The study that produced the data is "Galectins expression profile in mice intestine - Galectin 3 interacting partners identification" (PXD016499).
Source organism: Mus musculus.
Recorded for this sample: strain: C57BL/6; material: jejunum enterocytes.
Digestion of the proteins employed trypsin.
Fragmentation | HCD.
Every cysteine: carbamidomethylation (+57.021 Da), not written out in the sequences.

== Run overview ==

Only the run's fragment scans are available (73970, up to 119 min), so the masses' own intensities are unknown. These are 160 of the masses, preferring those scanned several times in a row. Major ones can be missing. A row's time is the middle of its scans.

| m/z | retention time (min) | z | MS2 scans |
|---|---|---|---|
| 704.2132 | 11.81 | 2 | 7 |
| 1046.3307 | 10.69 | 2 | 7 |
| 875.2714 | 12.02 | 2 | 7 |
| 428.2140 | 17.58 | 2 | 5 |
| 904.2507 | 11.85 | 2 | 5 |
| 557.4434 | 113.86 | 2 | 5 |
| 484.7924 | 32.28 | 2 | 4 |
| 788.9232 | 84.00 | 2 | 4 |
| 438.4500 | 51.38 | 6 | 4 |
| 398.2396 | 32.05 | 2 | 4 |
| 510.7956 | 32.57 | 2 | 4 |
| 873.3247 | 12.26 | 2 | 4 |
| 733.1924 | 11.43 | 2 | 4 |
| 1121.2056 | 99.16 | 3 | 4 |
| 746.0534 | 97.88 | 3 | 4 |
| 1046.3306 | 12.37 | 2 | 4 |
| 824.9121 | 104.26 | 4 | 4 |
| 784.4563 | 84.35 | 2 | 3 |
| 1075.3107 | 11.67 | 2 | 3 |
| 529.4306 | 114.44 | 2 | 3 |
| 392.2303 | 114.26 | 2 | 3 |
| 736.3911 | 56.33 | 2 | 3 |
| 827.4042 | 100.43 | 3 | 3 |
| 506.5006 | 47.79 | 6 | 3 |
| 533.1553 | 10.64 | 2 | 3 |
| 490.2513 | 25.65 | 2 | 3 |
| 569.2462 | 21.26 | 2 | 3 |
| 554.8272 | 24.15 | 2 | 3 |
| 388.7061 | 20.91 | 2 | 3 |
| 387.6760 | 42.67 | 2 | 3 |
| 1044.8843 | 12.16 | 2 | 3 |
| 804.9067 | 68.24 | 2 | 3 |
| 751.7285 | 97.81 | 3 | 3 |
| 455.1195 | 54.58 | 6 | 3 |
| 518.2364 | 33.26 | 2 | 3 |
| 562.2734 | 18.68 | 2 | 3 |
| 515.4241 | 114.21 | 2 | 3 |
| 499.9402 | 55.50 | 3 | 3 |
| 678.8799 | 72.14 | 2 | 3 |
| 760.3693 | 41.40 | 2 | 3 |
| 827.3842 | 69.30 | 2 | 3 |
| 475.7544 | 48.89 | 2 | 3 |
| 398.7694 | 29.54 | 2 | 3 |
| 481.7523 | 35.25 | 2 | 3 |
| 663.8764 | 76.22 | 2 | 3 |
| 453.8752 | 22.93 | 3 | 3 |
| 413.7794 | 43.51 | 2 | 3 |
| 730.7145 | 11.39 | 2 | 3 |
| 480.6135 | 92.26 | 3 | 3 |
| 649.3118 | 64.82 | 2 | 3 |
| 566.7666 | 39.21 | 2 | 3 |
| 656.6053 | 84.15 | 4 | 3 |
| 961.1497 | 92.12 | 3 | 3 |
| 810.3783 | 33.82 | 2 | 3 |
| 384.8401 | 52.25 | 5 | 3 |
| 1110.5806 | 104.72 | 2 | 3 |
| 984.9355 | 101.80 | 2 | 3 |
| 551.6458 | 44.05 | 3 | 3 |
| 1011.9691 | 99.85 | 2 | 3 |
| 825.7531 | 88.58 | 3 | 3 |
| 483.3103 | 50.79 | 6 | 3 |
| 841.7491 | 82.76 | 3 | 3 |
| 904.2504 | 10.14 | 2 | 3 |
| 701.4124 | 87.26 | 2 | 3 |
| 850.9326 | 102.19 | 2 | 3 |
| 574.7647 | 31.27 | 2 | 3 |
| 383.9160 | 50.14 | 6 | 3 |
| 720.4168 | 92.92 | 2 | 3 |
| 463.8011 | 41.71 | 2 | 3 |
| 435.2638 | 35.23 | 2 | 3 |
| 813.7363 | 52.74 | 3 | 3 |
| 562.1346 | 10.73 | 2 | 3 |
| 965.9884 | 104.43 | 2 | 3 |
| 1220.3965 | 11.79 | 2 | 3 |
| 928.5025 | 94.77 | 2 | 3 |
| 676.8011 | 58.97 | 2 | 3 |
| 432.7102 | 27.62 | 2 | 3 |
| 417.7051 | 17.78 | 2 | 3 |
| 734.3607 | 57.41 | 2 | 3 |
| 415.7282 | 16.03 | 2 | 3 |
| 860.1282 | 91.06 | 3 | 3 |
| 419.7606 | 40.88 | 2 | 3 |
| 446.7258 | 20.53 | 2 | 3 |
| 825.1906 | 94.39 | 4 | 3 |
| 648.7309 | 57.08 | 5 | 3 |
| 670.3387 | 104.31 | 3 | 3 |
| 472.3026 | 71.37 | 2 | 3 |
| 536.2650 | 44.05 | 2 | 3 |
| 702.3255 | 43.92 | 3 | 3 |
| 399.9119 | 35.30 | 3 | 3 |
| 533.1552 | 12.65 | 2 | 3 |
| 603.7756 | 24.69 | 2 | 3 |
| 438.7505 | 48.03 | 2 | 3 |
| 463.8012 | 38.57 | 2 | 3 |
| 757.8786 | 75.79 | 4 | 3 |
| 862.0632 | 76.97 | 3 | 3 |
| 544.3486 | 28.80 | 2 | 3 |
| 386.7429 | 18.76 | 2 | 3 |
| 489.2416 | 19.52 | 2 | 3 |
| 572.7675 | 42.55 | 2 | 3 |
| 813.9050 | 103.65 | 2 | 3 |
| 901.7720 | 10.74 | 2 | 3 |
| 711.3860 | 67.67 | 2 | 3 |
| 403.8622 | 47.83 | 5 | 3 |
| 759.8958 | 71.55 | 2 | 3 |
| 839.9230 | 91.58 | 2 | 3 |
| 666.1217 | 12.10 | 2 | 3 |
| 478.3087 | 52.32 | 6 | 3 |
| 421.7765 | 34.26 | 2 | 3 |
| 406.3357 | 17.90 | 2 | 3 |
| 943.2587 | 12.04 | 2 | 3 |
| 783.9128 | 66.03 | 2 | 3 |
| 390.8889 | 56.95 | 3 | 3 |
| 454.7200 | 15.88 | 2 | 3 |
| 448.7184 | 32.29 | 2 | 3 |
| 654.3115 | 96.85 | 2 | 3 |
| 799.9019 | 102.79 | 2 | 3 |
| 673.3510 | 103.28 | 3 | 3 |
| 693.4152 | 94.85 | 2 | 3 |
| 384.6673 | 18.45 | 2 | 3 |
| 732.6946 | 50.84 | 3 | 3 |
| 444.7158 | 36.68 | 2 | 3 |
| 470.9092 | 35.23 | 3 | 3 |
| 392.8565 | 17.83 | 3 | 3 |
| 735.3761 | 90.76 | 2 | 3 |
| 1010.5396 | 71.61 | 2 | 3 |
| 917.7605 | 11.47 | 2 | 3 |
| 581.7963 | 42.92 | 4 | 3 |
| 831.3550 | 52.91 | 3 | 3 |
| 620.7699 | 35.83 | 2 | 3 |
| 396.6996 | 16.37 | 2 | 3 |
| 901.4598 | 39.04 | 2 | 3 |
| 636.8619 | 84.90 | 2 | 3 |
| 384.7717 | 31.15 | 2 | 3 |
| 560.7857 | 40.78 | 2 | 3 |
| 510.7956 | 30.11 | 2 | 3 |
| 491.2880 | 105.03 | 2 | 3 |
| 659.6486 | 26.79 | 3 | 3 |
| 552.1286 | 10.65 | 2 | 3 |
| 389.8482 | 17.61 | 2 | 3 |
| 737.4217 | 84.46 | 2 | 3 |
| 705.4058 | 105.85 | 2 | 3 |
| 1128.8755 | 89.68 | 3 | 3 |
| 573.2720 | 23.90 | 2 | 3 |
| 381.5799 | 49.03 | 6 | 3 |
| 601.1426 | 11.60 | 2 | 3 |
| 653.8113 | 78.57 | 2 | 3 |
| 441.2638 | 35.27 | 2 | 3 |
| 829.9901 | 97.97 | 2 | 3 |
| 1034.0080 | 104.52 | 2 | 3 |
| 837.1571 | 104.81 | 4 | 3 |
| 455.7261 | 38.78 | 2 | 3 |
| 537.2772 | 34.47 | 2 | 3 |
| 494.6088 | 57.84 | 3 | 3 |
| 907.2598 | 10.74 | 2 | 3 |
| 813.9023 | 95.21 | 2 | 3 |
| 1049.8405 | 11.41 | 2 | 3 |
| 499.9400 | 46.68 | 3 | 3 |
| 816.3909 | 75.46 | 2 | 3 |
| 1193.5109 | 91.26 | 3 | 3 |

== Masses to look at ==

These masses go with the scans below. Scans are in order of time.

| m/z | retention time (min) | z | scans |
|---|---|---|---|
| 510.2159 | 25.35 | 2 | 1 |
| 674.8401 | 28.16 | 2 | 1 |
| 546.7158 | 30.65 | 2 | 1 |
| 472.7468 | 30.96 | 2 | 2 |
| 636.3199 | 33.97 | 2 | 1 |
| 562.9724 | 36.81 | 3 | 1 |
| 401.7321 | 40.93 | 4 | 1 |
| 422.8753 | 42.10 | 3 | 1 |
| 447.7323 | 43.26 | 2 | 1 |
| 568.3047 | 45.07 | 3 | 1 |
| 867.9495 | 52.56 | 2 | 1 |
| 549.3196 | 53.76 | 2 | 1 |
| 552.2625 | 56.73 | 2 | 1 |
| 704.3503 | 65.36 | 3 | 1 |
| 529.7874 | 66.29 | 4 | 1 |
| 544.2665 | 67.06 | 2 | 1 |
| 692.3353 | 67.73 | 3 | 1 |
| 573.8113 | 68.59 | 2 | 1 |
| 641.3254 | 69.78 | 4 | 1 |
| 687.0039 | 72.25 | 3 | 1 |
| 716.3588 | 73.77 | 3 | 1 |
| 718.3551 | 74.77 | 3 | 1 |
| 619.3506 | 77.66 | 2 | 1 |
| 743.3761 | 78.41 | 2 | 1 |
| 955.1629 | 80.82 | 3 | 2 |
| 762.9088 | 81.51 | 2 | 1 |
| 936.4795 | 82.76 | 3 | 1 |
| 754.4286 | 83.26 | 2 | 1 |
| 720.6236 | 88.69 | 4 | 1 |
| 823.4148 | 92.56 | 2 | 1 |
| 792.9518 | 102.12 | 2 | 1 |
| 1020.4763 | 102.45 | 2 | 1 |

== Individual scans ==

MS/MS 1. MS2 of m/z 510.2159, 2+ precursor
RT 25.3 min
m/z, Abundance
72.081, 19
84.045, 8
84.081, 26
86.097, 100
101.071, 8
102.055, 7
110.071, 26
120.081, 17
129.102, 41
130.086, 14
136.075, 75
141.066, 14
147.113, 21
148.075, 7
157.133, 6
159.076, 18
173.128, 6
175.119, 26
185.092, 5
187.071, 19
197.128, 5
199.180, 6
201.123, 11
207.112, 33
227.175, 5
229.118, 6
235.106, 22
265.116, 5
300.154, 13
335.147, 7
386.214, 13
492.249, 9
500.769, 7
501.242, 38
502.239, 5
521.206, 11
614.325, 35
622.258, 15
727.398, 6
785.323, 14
Proposed sequence: YAYTGECR
Assignment confidence: 0.99
Competing matches: none found
Peak labels: 175.12 (y1 +R), 335.15 (y2 +C), 521.21 (y4 +GE), 622.26 (y5 +T), 785.32 (y6 +Y), 235.11 (b2 +YA), 207.11 (a2), 84.05 (imm(E-H2O)), 102.06 (imm(E)), 136.08 (imm(Y))

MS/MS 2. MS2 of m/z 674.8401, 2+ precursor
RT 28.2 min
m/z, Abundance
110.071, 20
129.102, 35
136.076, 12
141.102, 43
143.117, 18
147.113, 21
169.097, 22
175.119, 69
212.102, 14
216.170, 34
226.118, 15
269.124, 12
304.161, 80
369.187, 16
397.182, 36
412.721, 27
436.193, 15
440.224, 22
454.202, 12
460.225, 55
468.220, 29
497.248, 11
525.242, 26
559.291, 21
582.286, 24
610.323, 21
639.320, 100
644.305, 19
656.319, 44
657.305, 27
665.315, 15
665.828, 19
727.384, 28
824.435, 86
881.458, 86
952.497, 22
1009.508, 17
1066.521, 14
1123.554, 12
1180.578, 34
Proposed sequence: APGGGGAGPPAVGGGGGR
Assignment confidence: 0.99
Competing matches: none found
Peak labels: 175.12 (y1 +R), 460.23 (y6), 559.29 (y7 +V), 727.38 (y9 +PA), 824.44 (y10 +P), 412.72 (y10^2+), 881.46 (y11 +G), 952.50 (y12 +A), 1009.51 (y13 +G), 1123.55 (y15 +GG), 1180.58 (y16 +G), 639.32 (y17^2+ +P), 169.10 (b2 +AP), 226.12 (b3 +G), 397.18 (b6 +GGG), 468.22 (b7 +A), 525.24 (b8 +G), 582.29 (y16-NH3^2+), 141.10 (a2), 369.19 (a6), 440.22 (a7), 497.25 (a8), 665.83 (p-H2O^2+), 212.10 (internal PGG), 269.12 (internal PGGG)

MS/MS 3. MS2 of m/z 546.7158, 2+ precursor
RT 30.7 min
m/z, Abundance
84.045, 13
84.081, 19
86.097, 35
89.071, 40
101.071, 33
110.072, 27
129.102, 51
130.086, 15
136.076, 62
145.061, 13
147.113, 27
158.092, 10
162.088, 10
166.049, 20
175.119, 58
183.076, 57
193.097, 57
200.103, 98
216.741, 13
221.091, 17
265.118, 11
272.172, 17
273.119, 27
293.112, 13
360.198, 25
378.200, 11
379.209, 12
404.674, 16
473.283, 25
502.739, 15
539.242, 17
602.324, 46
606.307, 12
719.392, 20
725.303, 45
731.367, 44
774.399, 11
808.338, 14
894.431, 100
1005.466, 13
Proposed sequence: GYM[+15.9949]GECGFR
Assignment confidence: 0.99
Competing matches: none found
Peak labels: 175.12 (y1 +R), 379.21 (y3 +GF), 539.24 (y4 +C), 725.30 (y6 +GE), 221.09 (b2 +GY), 158.09 (y1-NH3), 808.34 (y7-CH4SO), 193.10 (a2), 84.05 (imm(E-H2O)), 136.08 (imm(Y))
Probably mixed in: AQYEEIANR, charge 2, m/z 547.27; its peaks: 200.10 (b2), 360.20 (y3), 473.28 (y4), 602.32 (y5), 731.37 (y6), 894.43 (y7)

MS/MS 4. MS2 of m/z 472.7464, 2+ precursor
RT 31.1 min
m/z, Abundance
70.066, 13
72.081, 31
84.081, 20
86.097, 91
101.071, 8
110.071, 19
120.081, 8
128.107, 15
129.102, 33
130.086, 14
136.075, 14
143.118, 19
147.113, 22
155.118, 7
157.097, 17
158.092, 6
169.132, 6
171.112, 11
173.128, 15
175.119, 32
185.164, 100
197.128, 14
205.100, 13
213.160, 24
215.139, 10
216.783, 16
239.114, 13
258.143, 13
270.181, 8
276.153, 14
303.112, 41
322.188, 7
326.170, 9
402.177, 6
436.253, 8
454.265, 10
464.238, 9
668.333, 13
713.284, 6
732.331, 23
Proposed sequence: LVGATTVHM[+15.9949]
Assignment confidence: 0.98
Competing matches: none found
Peak labels: 303.11 (y2 +HM[+15.9949]), 402.18 (y3 +V), 732.33 (y7), 213.16 (b2 +LV), 270.18 (b3 +G), 239.11 (y2-CH4SO), 668.33 (y7-CH4SO), 185.16 (a2), 464.24 (p-NH3^2+), 129.10 (internal VG-CO), 157.10 (internal VG), 72.08 (imm(V)), 86.10 (imm(L/I)), 110.07 (imm(H))

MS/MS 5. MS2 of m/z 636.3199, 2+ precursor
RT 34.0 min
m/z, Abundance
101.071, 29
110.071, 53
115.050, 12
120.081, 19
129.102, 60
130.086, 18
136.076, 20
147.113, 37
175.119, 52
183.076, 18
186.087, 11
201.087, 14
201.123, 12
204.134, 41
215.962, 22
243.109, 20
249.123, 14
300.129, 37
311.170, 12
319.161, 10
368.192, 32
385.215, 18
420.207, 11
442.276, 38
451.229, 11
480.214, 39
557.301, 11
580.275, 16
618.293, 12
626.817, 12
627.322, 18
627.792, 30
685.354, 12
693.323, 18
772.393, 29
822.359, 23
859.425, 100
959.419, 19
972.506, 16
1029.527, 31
Proposed sequence: GGQGISSQDGPLR
Assignment confidence: 0.99
Competing matches: none found
Peak labels: 175.12 (y1 +R), 442.28 (y4 +GPL), 557.30 (y5 +D), 685.35 (y6 +Q), 772.39 (y7 +S), 859.43 (y8 +S), 972.51 (y9 +I), 1029.53 (y10 +G), 115.05 (b2 +GG), 243.11 (b3 +Q), 300.13 (b4 +G), 627.32 (p-H2O^2+), 101.07 (imm(Q))

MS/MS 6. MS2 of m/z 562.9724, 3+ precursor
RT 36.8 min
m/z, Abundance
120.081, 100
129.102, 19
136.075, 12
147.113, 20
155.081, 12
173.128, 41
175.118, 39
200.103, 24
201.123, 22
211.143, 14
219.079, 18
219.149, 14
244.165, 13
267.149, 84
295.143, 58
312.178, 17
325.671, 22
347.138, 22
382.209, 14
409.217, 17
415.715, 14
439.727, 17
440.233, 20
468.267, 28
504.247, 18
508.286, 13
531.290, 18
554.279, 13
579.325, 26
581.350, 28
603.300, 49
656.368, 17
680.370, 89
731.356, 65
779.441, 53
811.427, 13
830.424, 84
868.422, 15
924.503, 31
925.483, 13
Proposed sequence: RVHQEIDEVIGHVR
Assignment confidence: 0.99
Competing matches: none found
Peak labels: 175.12 (y1 +R), 468.27 (y4 +GHV), 581.35 (y5 +I), 325.67 (b5^2+), 382.21 (b6^2+ +I), 439.73 (b7^2+ +D), 504.25 (b8^2+ +E), 120.08 (b2-NH3^2+)
Probably mixed in: GAAM[+15.9949]VTAVAYR, charge 2, m/z 563.29; its peaks: 200.10 (b3), 347.14 (b4), 409.22 (y3), 508.29 (y4), 579.33 (y5), 680.37 (y6), 779.44 (y7)

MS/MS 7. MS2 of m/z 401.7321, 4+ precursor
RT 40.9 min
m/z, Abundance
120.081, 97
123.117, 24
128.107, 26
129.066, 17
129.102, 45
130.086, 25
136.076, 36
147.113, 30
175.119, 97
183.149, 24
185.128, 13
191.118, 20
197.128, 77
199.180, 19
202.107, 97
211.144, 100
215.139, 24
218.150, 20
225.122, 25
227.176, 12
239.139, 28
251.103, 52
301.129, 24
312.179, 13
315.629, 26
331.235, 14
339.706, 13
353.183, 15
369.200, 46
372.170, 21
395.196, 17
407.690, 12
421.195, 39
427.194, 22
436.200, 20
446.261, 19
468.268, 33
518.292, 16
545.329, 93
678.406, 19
Proposed sequence: DYVVKHALPLVGHR
Assignment confidence: 0.90
Competing matches: none found
Peak labels: 175.12 (y1 +R), 312.18 (y2 +H), 369.20 (y3 +G), 468.27 (y4 +V), 678.41 (y6 +PL), 339.71 (y6^2+), 251.10 (a2), 136.08 (imm(Y))

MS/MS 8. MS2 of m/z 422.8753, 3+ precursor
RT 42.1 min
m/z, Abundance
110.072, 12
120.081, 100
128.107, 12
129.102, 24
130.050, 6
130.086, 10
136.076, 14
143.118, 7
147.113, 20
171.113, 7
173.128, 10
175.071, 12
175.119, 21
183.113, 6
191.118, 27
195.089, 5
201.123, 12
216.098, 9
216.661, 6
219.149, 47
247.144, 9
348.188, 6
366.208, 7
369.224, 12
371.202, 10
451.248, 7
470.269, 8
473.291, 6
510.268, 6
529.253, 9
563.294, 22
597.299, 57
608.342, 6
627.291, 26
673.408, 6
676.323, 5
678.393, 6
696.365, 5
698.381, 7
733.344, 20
Proposed sequence: DSYGHVFLSNK
Assignment confidence: 0.90
Competing matches: none found
Peak labels: 147.11 (y1 +K), 348.19 (y3 +SN), 608.34 (y5 +FL), 451.25 (y8^2+ +GHV), 129.10 (y1-H2O), 130.09 (y1-NH3), 175.07 (a2), 110.07 (imm(H)), 120.08 (imm(F)), 136.08 (imm(Y))
Probably mixed in: IGFCPPR, charge 2, m/z 423.72; its peaks: 171.11 (b2), 175.12 (y1), 369.22 (y3), 529.25 (y4), 676.32 (y5), 733.34 (y6)

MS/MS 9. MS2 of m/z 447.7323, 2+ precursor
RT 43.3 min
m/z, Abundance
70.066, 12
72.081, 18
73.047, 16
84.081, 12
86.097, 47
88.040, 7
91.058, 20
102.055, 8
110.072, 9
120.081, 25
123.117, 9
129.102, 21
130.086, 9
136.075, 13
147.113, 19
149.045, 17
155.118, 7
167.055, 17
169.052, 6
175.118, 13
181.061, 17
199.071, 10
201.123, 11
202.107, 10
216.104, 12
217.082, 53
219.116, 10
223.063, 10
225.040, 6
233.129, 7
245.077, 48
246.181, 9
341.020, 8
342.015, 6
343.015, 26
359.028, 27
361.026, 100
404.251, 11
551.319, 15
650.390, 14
Proposed sequence: DEVFGTVK
Assignment confidence: 0.99
Competing matches: none found
Peak labels: 147.11 (y1 +K), 246.18 (y2 +V), 404.25 (y4 +GT), 551.32 (y5 +F), 650.39 (y6 +V), 245.08 (b2 +DE), 129.10 (y1-H2O), 130.09 (y1-NH3), 88.04 (a1), 217.08 (a2), 72.08 (imm(V)), 84.08 (imm(K-NH3)), 102.06 (imm(E)), 120.08 (imm(F))

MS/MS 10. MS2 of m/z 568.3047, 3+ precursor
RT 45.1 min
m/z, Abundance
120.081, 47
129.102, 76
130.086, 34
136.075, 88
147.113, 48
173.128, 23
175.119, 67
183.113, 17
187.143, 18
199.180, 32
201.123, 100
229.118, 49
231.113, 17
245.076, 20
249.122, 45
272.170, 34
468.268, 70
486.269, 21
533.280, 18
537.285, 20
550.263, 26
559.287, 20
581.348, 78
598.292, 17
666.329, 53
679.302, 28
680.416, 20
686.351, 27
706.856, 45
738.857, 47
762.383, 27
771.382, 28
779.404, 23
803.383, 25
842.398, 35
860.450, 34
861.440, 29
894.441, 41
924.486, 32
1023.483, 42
Against scan 6, the neutral mass is about 16.00 Da heavier. Recurring here: that scan's y1, y4 and y5.
Proposed sequence: RVH[+15.9949]QEIDEVIGHVR
Assignment confidence: 0.60
Competing matches: none found
Peak labels: 175.12 (y1 +R), 468.27 (y4 +GHV), 581.35 (y5 +I), 680.42 (y6 +V), 924.49 (y8 +DE), 537.29 (b4), 666.33 (b5 +E), 779.40 (b6 +I), 894.44 (b7 +D), 1023.48 (b8 +E), 120.08 (b2-NH3^2+), 762.38 (b6-NH3), 706.86 (b12-NH3^2+)

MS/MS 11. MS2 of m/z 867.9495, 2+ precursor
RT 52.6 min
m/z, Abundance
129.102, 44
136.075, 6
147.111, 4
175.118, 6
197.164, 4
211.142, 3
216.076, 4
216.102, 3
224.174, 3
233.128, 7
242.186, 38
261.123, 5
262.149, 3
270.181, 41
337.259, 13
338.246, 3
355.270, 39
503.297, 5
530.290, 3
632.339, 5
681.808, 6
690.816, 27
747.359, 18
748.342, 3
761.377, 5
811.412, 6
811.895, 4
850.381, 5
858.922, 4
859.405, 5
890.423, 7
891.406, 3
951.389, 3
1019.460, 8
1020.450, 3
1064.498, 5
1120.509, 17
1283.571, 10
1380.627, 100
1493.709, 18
Proposed sequence: IKLPYTEEEEQLSR
Assignment confidence: 0.99
Competing matches: none found
Peak labels: 175.12 (y1 +R), 262.15 (y2 +S), 503.30 (y4 +QL), 632.34 (y5 +E), 761.38 (y6 +E), 890.42 (y7 +E), 1019.46 (y8 +E), 1120.51 (y9 +T), 1283.57 (y10 +Y), 1380.63 (y11 +P), 690.82 (y11^2+), 1493.71 (y12 +L), 747.36 (y12^2+), 811.41 (y13^2+ +K), 242.19 (b2 +IK), 355.27 (b3 +L), 681.81 (y11-H2O^2+), 224.17 (b2-H2O), 337.26 (b3-H2O), 338.25 (b3-NH3), 211.14 (internal LP), 233.13 (internal PY-CO), 261.12 (internal PY), 136.08 (imm(Y))

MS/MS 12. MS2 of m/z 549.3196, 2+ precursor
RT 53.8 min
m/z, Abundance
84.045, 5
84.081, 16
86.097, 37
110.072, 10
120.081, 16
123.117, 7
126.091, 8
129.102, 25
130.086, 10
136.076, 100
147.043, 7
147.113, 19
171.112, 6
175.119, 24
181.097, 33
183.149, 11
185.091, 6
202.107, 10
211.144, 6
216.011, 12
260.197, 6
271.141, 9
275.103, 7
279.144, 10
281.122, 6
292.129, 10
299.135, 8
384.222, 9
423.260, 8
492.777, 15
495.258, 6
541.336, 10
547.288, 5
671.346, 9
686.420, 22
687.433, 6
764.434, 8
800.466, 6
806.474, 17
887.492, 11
Proposed sequence: LPSNPISTLR
Assignment confidence: 0.99
Competing matches: none found
Peak labels: 175.12 (y1 +R), 686.42 (y6), 800.47 (y7 +N), 887.49 (y8 +S), 492.78 (y9^2+ +P), 211.14 (b2 +LP), 183.15 (a2), 281.12 (internal PSN-H2O), 299.14 (internal PSN), 86.10 (imm(L/I))

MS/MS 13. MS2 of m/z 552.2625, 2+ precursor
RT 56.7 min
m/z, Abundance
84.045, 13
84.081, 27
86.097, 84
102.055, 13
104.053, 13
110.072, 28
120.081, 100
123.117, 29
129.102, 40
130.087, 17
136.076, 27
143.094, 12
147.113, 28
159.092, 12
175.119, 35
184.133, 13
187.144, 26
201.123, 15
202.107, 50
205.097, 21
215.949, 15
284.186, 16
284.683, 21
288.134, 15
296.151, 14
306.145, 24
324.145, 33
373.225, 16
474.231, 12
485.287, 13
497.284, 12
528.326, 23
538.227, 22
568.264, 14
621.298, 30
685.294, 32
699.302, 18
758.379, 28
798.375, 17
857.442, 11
Proposed sequence: FGTLFTM[+15.9949]DR
Assignment confidence: 0.99
Competing matches: none found
Peak labels: 175.12 (y1 +R), 538.23 (y4 +TM[+15.9949]D), 685.29 (y5 +F), 798.38 (y6 +L), 205.10 (b2 +FG), 306.15 (b3 +T), 474.23 (y4-CH4SO), 621.30 (y5-CH4SO), 288.13 (b3-H2O), 86.10 (imm(L/I)), 104.05 (imm(M)), 120.08 (imm(F))

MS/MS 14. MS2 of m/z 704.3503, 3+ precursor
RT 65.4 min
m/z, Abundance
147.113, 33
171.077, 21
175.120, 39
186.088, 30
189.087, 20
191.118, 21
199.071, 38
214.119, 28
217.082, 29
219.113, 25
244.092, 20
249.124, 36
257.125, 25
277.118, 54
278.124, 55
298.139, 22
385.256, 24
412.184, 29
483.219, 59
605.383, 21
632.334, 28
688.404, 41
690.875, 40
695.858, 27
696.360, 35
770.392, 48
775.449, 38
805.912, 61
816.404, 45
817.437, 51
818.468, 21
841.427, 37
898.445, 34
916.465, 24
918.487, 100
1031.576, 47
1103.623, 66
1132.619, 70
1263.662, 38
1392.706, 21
Proposed sequence: ESVNAAFEMTLTEGNKLEK
Assignment confidence: 0.99
Competing matches: none found
Peak labels: 147.11 (y1 +K), 688.40 (y6), 817.44 (y7 +E), 918.49 (y8 +T), 1031.58 (y9 +L), 1132.62 (y10 +T), 1263.66 (y11 +M), 632.33 (y11^2+), 1392.71 (y12 +E), 770.39 (y13^2+ +F), 805.91 (y14^2+ +A), 841.43 (y15^2+ +A), 898.45 (y16^2+ +N), 217.08 (b2 +ES), 199.07 (b2-H2O), 298.14 (b3-H2O), 412.18 (b4-H2O), 483.22 (b5-H2O), 189.09 (a2), 186.09 (internal NA), 191.12 (internal AF-CO), 214.12 (internal VN), 219.11 (internal AF), 249.12 (internal FE-CO), 257.13 (internal NAA), 277.12 (internal FE)

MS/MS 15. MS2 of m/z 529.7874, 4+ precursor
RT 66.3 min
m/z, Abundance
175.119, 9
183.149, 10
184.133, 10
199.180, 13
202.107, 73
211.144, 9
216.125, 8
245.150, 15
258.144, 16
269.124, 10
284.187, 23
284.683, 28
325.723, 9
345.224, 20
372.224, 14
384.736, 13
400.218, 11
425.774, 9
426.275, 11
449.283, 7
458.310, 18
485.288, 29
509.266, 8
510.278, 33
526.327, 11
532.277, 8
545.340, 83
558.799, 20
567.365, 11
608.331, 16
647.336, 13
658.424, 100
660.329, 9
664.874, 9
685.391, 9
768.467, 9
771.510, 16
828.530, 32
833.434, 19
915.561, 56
Proposed sequence: GAPISAYQIVVEQLHPHRT
Assignment confidence: 0.90
Competing matches: none found
Peak labels: 510.28 (y4), 647.34 (y5 +H), 509.27 (y8^2+ +EQL), 558.80 (y9^2+ +V), 608.33 (y10^2+ +V), 664.87 (y11^2+ +I), 660.33 (b7)

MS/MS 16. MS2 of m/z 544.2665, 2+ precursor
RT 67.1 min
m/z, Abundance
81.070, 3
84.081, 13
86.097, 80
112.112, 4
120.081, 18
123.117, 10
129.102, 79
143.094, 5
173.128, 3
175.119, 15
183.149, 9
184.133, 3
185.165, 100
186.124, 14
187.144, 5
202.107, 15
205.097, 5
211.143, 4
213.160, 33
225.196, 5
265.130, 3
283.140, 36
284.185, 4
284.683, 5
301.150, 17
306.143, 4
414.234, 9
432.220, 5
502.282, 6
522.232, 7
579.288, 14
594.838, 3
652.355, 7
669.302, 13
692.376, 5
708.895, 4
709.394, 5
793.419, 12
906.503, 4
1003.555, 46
Relative to scan 13, the neutral mass is about 15.99 Da lighter. Shared peaks include scan 13's b2, b3 and y1. Shifted by that mass: scan 13's y4 to 522.23, y5 to 669.30.
Proposed sequence: FGTLFTMDR
Assignment confidence: 0.99
Competing matches: none found
Peak labels: 175.12 (y1 +R), 522.23 (y4 +TMD), 669.30 (y5 +F), 205.10 (b2 +FG), 306.14 (b3 +T), 86.10 (imm(L/I)), 120.08 (imm(F))

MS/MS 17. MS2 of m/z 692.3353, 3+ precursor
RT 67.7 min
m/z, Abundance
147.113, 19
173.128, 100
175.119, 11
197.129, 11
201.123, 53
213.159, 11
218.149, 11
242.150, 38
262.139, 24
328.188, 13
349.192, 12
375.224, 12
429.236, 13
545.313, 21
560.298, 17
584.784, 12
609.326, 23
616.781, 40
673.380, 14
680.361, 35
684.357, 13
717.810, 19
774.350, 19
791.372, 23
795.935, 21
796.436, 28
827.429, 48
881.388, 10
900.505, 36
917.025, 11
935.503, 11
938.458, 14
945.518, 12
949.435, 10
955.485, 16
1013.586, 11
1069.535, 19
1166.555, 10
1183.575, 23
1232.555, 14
Proposed sequence: SLLDVISDPDAGTPEDKM[+15.9949]R
Assignment confidence: 0.99
Competing matches: none found
Peak labels: 175.12 (y1 +R), 791.37 (y6), 949.44 (y8 +GT), 1232.56 (y11 +PDA), 616.78 (y11^2+), 717.81 (y13^2+ +SD), 774.35 (y14^2+ +I), 881.39 (y16^2+ +DV), 201.12 (b2 +SL), 429.24 (b4 +LD), 1183.58 (b12), 584.78 (y11-CH4SO^2+), 173.13 (a2), 328.19 (internal LDV)
Probably mixed in: SLNNQFASFIDK, charge 2, m/z 692.35; its peaks: 147.11 (y1), 262.14 (y2), 375.22 (y3), 609.33 (y5), 680.36 (y6), 827.43 (y7), 955.49 (y8), 1069.54 (y9)

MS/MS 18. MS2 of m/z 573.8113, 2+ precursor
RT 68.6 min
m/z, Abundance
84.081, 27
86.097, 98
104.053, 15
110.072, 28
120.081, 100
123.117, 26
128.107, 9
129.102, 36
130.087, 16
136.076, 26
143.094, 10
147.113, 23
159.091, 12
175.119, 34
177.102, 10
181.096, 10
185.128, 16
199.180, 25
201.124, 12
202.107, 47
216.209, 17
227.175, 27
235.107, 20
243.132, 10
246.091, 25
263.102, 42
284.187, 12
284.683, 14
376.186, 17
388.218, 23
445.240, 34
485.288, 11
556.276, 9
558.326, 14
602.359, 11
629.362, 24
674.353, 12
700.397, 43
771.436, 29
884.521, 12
Proposed sequence: FDLAAALGPGSK
Assignment confidence: 0.99
Competing matches: none found
Peak labels: 147.11 (y1 +K), 388.22 (y4 +PGS), 445.24 (y5 +G), 558.33 (y6 +L), 629.36 (y7 +A), 700.40 (y8 +A), 771.44 (y9 +A), 884.52 (y10 +L), 263.10 (b2 +FD), 376.19 (b3 +L), 129.10 (y1-H2O), 130.09 (y1-NH3), 235.11 (a2), 185.13 (internal LA), 84.08 (imm(K-NH3)), 86.10 (imm(L/I)), 120.08 (imm(F))

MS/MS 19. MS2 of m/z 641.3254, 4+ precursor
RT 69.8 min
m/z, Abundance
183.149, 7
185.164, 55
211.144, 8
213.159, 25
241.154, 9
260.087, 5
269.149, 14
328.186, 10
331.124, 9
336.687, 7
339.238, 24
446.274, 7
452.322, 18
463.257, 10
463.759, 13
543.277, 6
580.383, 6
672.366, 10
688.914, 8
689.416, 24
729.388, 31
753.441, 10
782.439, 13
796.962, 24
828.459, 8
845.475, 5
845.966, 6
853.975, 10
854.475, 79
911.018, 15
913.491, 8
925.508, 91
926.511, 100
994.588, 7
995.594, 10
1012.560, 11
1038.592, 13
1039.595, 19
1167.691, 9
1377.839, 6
Proposed sequence: unassigned

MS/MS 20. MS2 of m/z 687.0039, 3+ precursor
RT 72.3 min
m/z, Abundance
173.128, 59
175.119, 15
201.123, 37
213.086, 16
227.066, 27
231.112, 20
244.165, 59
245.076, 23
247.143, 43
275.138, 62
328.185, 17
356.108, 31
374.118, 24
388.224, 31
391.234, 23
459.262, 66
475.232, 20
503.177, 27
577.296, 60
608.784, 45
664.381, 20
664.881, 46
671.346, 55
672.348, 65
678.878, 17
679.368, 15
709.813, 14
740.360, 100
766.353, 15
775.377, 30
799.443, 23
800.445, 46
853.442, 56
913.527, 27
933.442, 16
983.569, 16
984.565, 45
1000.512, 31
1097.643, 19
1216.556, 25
Compared with scan 17, the neutral mass is about 15.99 Da lighter. The peaks in common include that scan's b2 and y1. Moved by the same mass, divided by the ion's charge: that scan's y6 to 775.38, y8 to 933.44, y11 to 1216.56, y11^2+ to 608.78, y13^2+ to 709.81.
Proposed sequence: SLLDVISDPDAGTPEDKMR
Assignment confidence: 0.90
Competing matches: none found
Peak labels: 175.12 (y1 +R), 775.38 (y6), 933.44 (y8 +GT), 1216.56 (y11 +PDA), 608.78 (y11^2+), 709.81 (y13^2+ +SD), 766.35 (y14^2+ +I), 201.12 (b2 +SL), 173.13 (a2)
Probably mixed in: EDEFLYGEFPK, charge 2, m/z 687.32; its peaks: 244.17 (y2), 245.08 (b2), 374.12 (b3), 391.23 (y3), 577.30 (y5), 740.36 (y6), 853.44 (y7), 1000.51 (y8)

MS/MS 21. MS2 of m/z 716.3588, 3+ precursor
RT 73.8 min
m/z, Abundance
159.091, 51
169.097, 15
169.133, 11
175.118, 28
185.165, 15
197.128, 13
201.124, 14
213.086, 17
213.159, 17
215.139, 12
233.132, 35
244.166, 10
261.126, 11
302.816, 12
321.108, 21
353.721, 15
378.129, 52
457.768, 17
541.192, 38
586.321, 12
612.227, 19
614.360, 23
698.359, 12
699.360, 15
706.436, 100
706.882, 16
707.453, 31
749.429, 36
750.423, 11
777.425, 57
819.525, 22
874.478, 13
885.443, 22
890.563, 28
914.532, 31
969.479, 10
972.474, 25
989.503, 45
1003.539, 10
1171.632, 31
Proposed sequence: RLSLGSYPDWSSNYFQVK
Assignment confidence: 0.90
Competing matches: none found
Peak labels: 885.44 (y7), 972.47 (y8 +S), 614.36 (b6), 777.43 (b7 +Y), 874.48 (b8 +P), 989.50 (b9 +D), 749.43 (a7), 159.09 (imm(W))

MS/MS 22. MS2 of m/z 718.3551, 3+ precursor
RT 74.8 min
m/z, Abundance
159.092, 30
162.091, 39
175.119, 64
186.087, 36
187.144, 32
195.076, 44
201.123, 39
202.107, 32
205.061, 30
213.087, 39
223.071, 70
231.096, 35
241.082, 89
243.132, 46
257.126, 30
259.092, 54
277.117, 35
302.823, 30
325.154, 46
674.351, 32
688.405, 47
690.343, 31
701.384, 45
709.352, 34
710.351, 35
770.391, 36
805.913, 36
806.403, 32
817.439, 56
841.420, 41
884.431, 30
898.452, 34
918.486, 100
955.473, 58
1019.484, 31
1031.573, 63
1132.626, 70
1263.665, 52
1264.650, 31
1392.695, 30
Compared with scan 14, the neutral mass is about 42.01 Da heavier. The peaks in common include that scan's y9, y10, y11, y12, y13^2+, y14^2+, y15^2+ and y16^2+. Shifted by that mass: that scan's b2 to 259.09.
Proposed sequence: [+42.0106]-ESVNAAFEMTLTEGNKLEK
Assignment confidence: 0.85
Competing matches: none found
Peak labels: 688.41 (y6), 817.44 (y7 +E), 918.49 (y8 +T), 1031.57 (y9 +L), 1132.63 (y10 +T), 1263.67 (y11 +M), 1392.70 (y12 +E), 770.39 (y13^2+ +F), 805.91 (y14^2+ +A), 841.42 (y15^2+ +A), 898.45 (y16^2+ +N), 259.09 (b2 +[+42.0106]-ES), 241.08 (b2-H2O), 231.10 (a2), 186.09 (internal NA), 243.13 (internal LE), 257.13 (internal NAA), 277.12 (internal FE)

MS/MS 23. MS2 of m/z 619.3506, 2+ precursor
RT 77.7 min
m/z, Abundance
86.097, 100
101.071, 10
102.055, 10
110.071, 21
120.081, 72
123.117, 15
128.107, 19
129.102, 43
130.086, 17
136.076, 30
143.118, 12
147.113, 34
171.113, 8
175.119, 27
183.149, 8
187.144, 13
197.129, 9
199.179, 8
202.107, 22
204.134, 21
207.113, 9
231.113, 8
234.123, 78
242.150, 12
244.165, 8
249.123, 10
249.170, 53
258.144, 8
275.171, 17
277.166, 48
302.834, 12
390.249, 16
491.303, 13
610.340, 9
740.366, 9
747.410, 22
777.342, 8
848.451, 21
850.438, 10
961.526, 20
Proposed sequence: [+26.0157]-IHLTPDFLAGK
Assignment confidence: 0.90
Competing matches: none found
Peak labels: 147.11 (y1 +K), 204.13 (y2 +G), 275.17 (y3 +A), 747.41 (y7), 848.45 (y8 +T), 961.53 (y9 +L), 277.17 (b2 +[+26.0157]-IH), 390.25 (b3 +L), 850.44 (b7), 129.10 (y1-H2O), 130.09 (y1-NH3), 258.14 (y3-NH3), 249.17 (a2), 610.34 (p-H2O^2+), 242.15 (internal LAG), 86.10 (imm(L/I)), 110.07 (imm(H)), 120.08 (imm(F))

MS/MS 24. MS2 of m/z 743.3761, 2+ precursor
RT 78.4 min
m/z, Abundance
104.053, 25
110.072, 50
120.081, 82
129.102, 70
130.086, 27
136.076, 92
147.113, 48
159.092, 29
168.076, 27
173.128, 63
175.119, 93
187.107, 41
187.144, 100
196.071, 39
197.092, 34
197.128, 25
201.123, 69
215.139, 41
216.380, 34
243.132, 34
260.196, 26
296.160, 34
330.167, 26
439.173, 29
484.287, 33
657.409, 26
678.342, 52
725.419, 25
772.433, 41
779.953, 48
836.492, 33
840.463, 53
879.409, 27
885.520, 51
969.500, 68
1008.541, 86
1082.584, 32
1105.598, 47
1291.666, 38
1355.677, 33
Proposed sequence: MNGTLEDQLSHLK
Assignment confidence: 0.90
Competing matches: none found
Peak labels: 147.11 (y1 +K), 260.20 (y2 +L), 484.29 (y4 +SH), 725.42 (y6 +QL), 840.46 (y7 +D), 969.50 (y8 +E), 1082.58 (y9 +L), 129.10 (y1-H2O), 130.09 (y1-NH3), 104.05 (imm(M)), 110.07 (imm(H))

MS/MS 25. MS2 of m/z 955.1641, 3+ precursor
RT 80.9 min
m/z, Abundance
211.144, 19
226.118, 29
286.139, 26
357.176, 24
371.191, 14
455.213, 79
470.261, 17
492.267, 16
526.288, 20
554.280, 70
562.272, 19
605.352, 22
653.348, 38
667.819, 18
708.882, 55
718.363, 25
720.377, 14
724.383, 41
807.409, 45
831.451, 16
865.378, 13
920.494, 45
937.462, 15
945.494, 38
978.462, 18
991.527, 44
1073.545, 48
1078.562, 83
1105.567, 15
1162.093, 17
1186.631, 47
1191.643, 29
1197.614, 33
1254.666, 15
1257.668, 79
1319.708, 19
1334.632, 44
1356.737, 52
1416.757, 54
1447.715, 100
Proposed sequence: VADALANAAGHLDDLPGALSALSDLHAHK
Assignment confidence: 0.99
Competing matches: none found
Peak labels: 492.27 (y4), 605.35 (y5 +L), 720.38 (y6 +D), 807.41 (y7 +S), 920.49 (y8 +L), 991.53 (y9 +A), 1078.56 (y10 +S), 1191.64 (y11 +L), 1319.71 (y13 +GA), 1416.76 (y14 +P), 708.88 (y14^2+), 1162.09 (y23^2+), 1197.61 (y24^2+ +A), 286.14 (b3 +VAD), 357.18 (b4 +A), 470.26 (b5 +L), 1334.63 (b14), 667.82 (b14^2+), 1447.72 (b15 +L), 211.14 (internal LP), 226.12 (internal PGA), 371.19 (internal ADAL)

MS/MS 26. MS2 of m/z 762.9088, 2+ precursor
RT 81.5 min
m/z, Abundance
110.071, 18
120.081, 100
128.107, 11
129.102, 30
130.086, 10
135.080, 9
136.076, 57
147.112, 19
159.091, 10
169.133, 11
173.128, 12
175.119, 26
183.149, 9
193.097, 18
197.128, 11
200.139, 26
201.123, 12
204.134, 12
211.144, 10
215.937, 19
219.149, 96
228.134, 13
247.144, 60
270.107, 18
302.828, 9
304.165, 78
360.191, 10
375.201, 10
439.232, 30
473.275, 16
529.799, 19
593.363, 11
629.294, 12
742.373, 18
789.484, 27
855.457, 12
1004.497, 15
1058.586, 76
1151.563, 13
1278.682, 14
Proposed sequence: FVGYPGDPVYLLGK
Assignment confidence: 0.99
Competing matches: none found
Peak labels: 147.11 (y1 +K), 204.13 (y2 +G), 593.36 (y5 +YLL), 789.48 (y7 +PV), 1058.59 (y10 +PGD), 529.80 (y10^2+), 247.14 (b2 +FV), 304.17 (b3 +G), 129.10 (y1-H2O), 130.09 (y1-NH3), 219.15 (a2), 169.13 (internal PV-CO), 197.13 (internal PV), 270.11 (internal PGD), 360.19 (internal PVY), 473.28 (internal PVYL), 629.29 (internal PGDPVY), 120.08 (imm(F)), 136.08 (imm(Y))

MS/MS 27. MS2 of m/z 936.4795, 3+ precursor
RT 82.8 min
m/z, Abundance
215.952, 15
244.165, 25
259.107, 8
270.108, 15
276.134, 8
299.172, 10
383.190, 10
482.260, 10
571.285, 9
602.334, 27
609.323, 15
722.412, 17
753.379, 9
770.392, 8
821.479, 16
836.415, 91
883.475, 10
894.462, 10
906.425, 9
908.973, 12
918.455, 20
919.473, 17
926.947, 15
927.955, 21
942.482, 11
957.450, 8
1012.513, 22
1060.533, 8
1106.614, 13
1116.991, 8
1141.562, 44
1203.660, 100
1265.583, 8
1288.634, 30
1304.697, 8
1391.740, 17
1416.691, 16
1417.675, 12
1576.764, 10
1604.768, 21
Proposed sequence: ALNWERIEEFQSTPGDIVITTYPK
Assignment confidence: 0.99
Competing matches: none found
Peak labels: 244.17 (y2 +PK), 609.32 (y5 +TTY), 722.41 (y6 +I), 821.48 (y7 +V), 1106.61 (y10 +GDI), 1203.66 (y11 +P), 602.33 (y11^2+), 1304.70 (y12 +T), 1391.74 (y13 +S), 299.17 (b3 +ALN), 770.39 (b6 +WER), 883.48 (b7 +I), 1012.51 (b8 +E), 1141.56 (b9 +E), 571.29 (b9^2+), 1288.63 (b10 +F), 1416.69 (b11 +Q), 1604.77 (b13 +ST), 1576.76 (a13), 270.11 (internal PGD), 276.13 (internal FQ), 383.19 (internal PGDI), 482.26 (internal PGDIV)

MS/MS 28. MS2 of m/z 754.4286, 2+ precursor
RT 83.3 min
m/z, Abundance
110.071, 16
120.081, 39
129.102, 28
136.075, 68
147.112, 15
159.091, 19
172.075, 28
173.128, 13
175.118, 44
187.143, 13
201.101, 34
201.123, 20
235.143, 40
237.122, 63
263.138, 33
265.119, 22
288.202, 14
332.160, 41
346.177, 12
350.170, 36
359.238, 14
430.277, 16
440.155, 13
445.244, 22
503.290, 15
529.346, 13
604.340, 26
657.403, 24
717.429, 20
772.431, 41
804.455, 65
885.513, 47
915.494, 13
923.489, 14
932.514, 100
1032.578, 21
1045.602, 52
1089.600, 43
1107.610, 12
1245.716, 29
Proposed sequence: VYSLIQSLTSQIR
Assignment confidence: 0.99
Competing matches: none found
Peak labels: 175.12 (y1 +R), 288.20 (y2 +I), 503.29 (y4 +SQ), 604.34 (y5 +T), 717.43 (y6 +L), 804.46 (y7 +S), 932.51 (y8 +Q), 1045.60 (y9 +I), 1245.72 (y11 +SL), 263.14 (b2 +VY), 350.17 (b3 +S), 915.49 (y8-NH3), 332.16 (b3-H2O), 445.24 (b4-H2O), 235.14 (a2), 173.13 (internal SL-CO), 201.12 (internal SL), 136.08 (imm(Y))

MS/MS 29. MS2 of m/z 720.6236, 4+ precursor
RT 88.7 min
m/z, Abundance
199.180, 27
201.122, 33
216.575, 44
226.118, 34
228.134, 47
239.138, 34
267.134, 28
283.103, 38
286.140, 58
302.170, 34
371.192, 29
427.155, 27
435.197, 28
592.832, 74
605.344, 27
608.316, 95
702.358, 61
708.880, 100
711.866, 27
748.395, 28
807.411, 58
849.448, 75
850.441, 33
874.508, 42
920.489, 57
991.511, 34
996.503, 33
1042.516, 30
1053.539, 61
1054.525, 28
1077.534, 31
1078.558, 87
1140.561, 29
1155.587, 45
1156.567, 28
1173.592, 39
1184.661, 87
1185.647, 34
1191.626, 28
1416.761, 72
Proposed sequence: VADALANAAGH[+15.9949]LDDLPGALSALSDLHAHK
Assignment confidence: 0.35
Competing matches: none found
Peak labels: 605.34 (y5), 807.41 (y7 +SD), 920.49 (y8 +L), 991.51 (y9 +A), 1078.56 (y10 +S), 1191.63 (y11 +L), 1416.76 (y14 +PGA), 708.88 (y14^2+), 1077.53 (y21^2+), 286.14 (b3 +VAD), 702.36 (y6-H2O), 226.12 (internal PGA), 371.19 (internal ADAL)

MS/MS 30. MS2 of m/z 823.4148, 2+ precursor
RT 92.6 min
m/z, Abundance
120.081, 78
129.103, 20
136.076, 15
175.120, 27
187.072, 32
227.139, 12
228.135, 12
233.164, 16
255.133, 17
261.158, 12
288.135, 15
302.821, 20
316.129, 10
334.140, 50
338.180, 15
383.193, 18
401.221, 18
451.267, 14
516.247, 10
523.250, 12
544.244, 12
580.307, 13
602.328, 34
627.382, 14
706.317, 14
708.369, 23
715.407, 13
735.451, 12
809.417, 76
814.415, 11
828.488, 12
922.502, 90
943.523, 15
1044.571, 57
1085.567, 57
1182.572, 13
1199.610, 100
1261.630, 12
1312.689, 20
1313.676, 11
Proposed sequence: EGFINYLTQELYR
Assignment confidence: 0.99
Competing matches: none found
Peak labels: 175.12 (y1 +R), 338.18 (y2 +Y), 451.27 (y3 +L), 580.31 (y4 +E), 708.37 (y5 +Q), 809.42 (y6 +T), 922.50 (y7 +L), 1085.57 (y8 +Y), 1199.61 (y9 +N), 1312.69 (y10 +I), 187.07 (b2 +EG), 334.14 (b3 +F), 1182.57 (y9-NH3), 316.13 (b3-H2O), 544.24 (b5-NH3), 706.32 (b6-H2O), 814.42 (p-H2O^2+), 228.14 (internal IN), 233.16 (internal FI-CO), 261.16 (internal FI), 120.08 (imm(F)), 136.08 (imm(Y))

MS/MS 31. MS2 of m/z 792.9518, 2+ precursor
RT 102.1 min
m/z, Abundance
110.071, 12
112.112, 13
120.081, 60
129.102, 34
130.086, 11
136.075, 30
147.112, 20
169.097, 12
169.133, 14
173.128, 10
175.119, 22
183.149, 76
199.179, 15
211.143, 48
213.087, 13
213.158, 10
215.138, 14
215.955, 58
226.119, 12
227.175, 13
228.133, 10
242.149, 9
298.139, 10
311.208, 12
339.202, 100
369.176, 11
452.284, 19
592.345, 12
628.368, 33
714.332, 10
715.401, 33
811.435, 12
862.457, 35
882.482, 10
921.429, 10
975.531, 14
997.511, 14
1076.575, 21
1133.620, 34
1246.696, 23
Proposed sequence: [+26.0157]-ALQLGTLFSPAEALK
Assignment confidence: 0.85
Competing matches: none found
Peak labels: 147.11 (y1 +K), 628.37 (y6), 715.40 (y7 +S), 862.46 (y8 +F), 1133.62 (y11 +GTL), 1246.70 (y12 +L), 211.14 (b2 +[+26.0157]-AL), 339.20 (b3 +Q), 452.28 (b4 +L), 129.10 (y1-H2O), 130.09 (y1-NH3), 592.35 (b6-H2O), 183.15 (a2), 311.21 (a3), 169.10 (internal PA), 215.14 (internal TL), 242.15 (internal LQ), 298.14 (internal PAE), 369.18 (internal PAEA), 120.08 (imm(F))

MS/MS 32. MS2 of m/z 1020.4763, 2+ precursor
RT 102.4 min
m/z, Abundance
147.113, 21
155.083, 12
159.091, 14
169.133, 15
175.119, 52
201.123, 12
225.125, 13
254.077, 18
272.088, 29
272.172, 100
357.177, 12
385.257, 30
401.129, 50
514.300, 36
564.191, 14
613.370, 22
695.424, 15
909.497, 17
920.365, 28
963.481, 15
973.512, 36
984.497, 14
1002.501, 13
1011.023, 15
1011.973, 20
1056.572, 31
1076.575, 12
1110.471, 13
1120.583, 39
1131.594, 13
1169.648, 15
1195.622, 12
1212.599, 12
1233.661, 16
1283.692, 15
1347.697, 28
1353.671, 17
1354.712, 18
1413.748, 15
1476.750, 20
Proposed sequence: [+42.0106]-NDEYENLFNM[+15.9949]VVEIPR
Assignment confidence: 0.85
Competing matches: none found
Peak labels: 175.12 (y1 +R), 272.17 (y2 +P), 385.26 (y3 +I), 514.30 (y4 +E), 613.37 (y5 +V), 973.51 (y8 +NM[+15.9949]V), 1120.58 (y9 +F), 1233.66 (y10 +L), 1347.70 (y11 +N), 1476.75 (y12 +E), 272.09 (b2 +[+42.0106]-ND), 401.13 (b3 +E), 564.19 (b4 +Y), 920.37 (b7 +ENL), 254.08 (b2-H2O), 1011.97 (p-NH3^2+), 357.18 (internal ENL)

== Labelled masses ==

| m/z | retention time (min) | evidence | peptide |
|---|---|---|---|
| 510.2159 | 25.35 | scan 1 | YAYTGECR |
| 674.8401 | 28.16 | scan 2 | APGGGGAGPPAVGGGGGR |
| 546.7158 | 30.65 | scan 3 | GYM[+15.9949]GECGFR |
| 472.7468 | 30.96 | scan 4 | LVGATTVHM[+15.9949] |
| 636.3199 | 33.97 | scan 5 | GGQGISSQDGPLR |
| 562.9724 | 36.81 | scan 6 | RVHQEIDEVIGHVR |
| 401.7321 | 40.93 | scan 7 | DYVVKHALPLVGHR |
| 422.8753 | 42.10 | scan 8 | DSYGHVFLSNK |
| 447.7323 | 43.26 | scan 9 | DEVFGTVK |
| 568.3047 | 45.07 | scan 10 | RVH[+15.9949]QEIDEVIGHVR (uncertain) |
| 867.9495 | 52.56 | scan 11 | IKLPYTEEEEQLSR |
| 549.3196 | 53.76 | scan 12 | LPSNPISTLR |
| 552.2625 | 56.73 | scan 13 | FGTLFTM[+15.9949]DR |
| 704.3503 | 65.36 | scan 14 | ESVNAAFEMTLTEGNKLEK |
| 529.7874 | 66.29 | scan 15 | GAPISAYQIVVEQLHPHRT |
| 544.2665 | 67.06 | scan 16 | FGTLFTMDR |
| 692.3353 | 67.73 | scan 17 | SLLDVISDPDAGTPEDKM[+15.9949]R |
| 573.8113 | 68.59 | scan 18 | FDLAAALGPGSK |
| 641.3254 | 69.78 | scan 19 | not assigned |
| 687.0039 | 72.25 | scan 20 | SLLDVISDPDAGTPEDKMR |
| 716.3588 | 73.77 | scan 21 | RLSLGSYPDWSSNYFQVK |
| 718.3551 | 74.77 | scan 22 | [+42.0106]-ESVNAAFEMTLTEGNKLEK |
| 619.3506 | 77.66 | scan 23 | [+26.0157]-IHLTPDFLAGK |
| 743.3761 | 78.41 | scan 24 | MNGTLEDQLSHLK |
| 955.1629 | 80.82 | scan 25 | VADALANAAGHLDDLPGALSALSDLHAHK |
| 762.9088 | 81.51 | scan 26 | FVGYPGDPVYLLGK |
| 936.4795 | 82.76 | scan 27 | ALNWERIEEFQSTPGDIVITTYPK |
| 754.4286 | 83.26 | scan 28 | VYSLIQSLTSQIR |
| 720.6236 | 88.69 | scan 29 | VADALANAAGH[+15.9949]LDDLPGALSALSDLHAHK (only a guess) |
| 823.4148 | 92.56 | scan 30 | EGFINYLTQELYR |
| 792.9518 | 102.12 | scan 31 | [+26.0157]-ALQLGTLFSPAEALK |
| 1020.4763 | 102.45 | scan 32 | [+42.0106]-NDEYENLFNM[+15.9949]VVEIPR |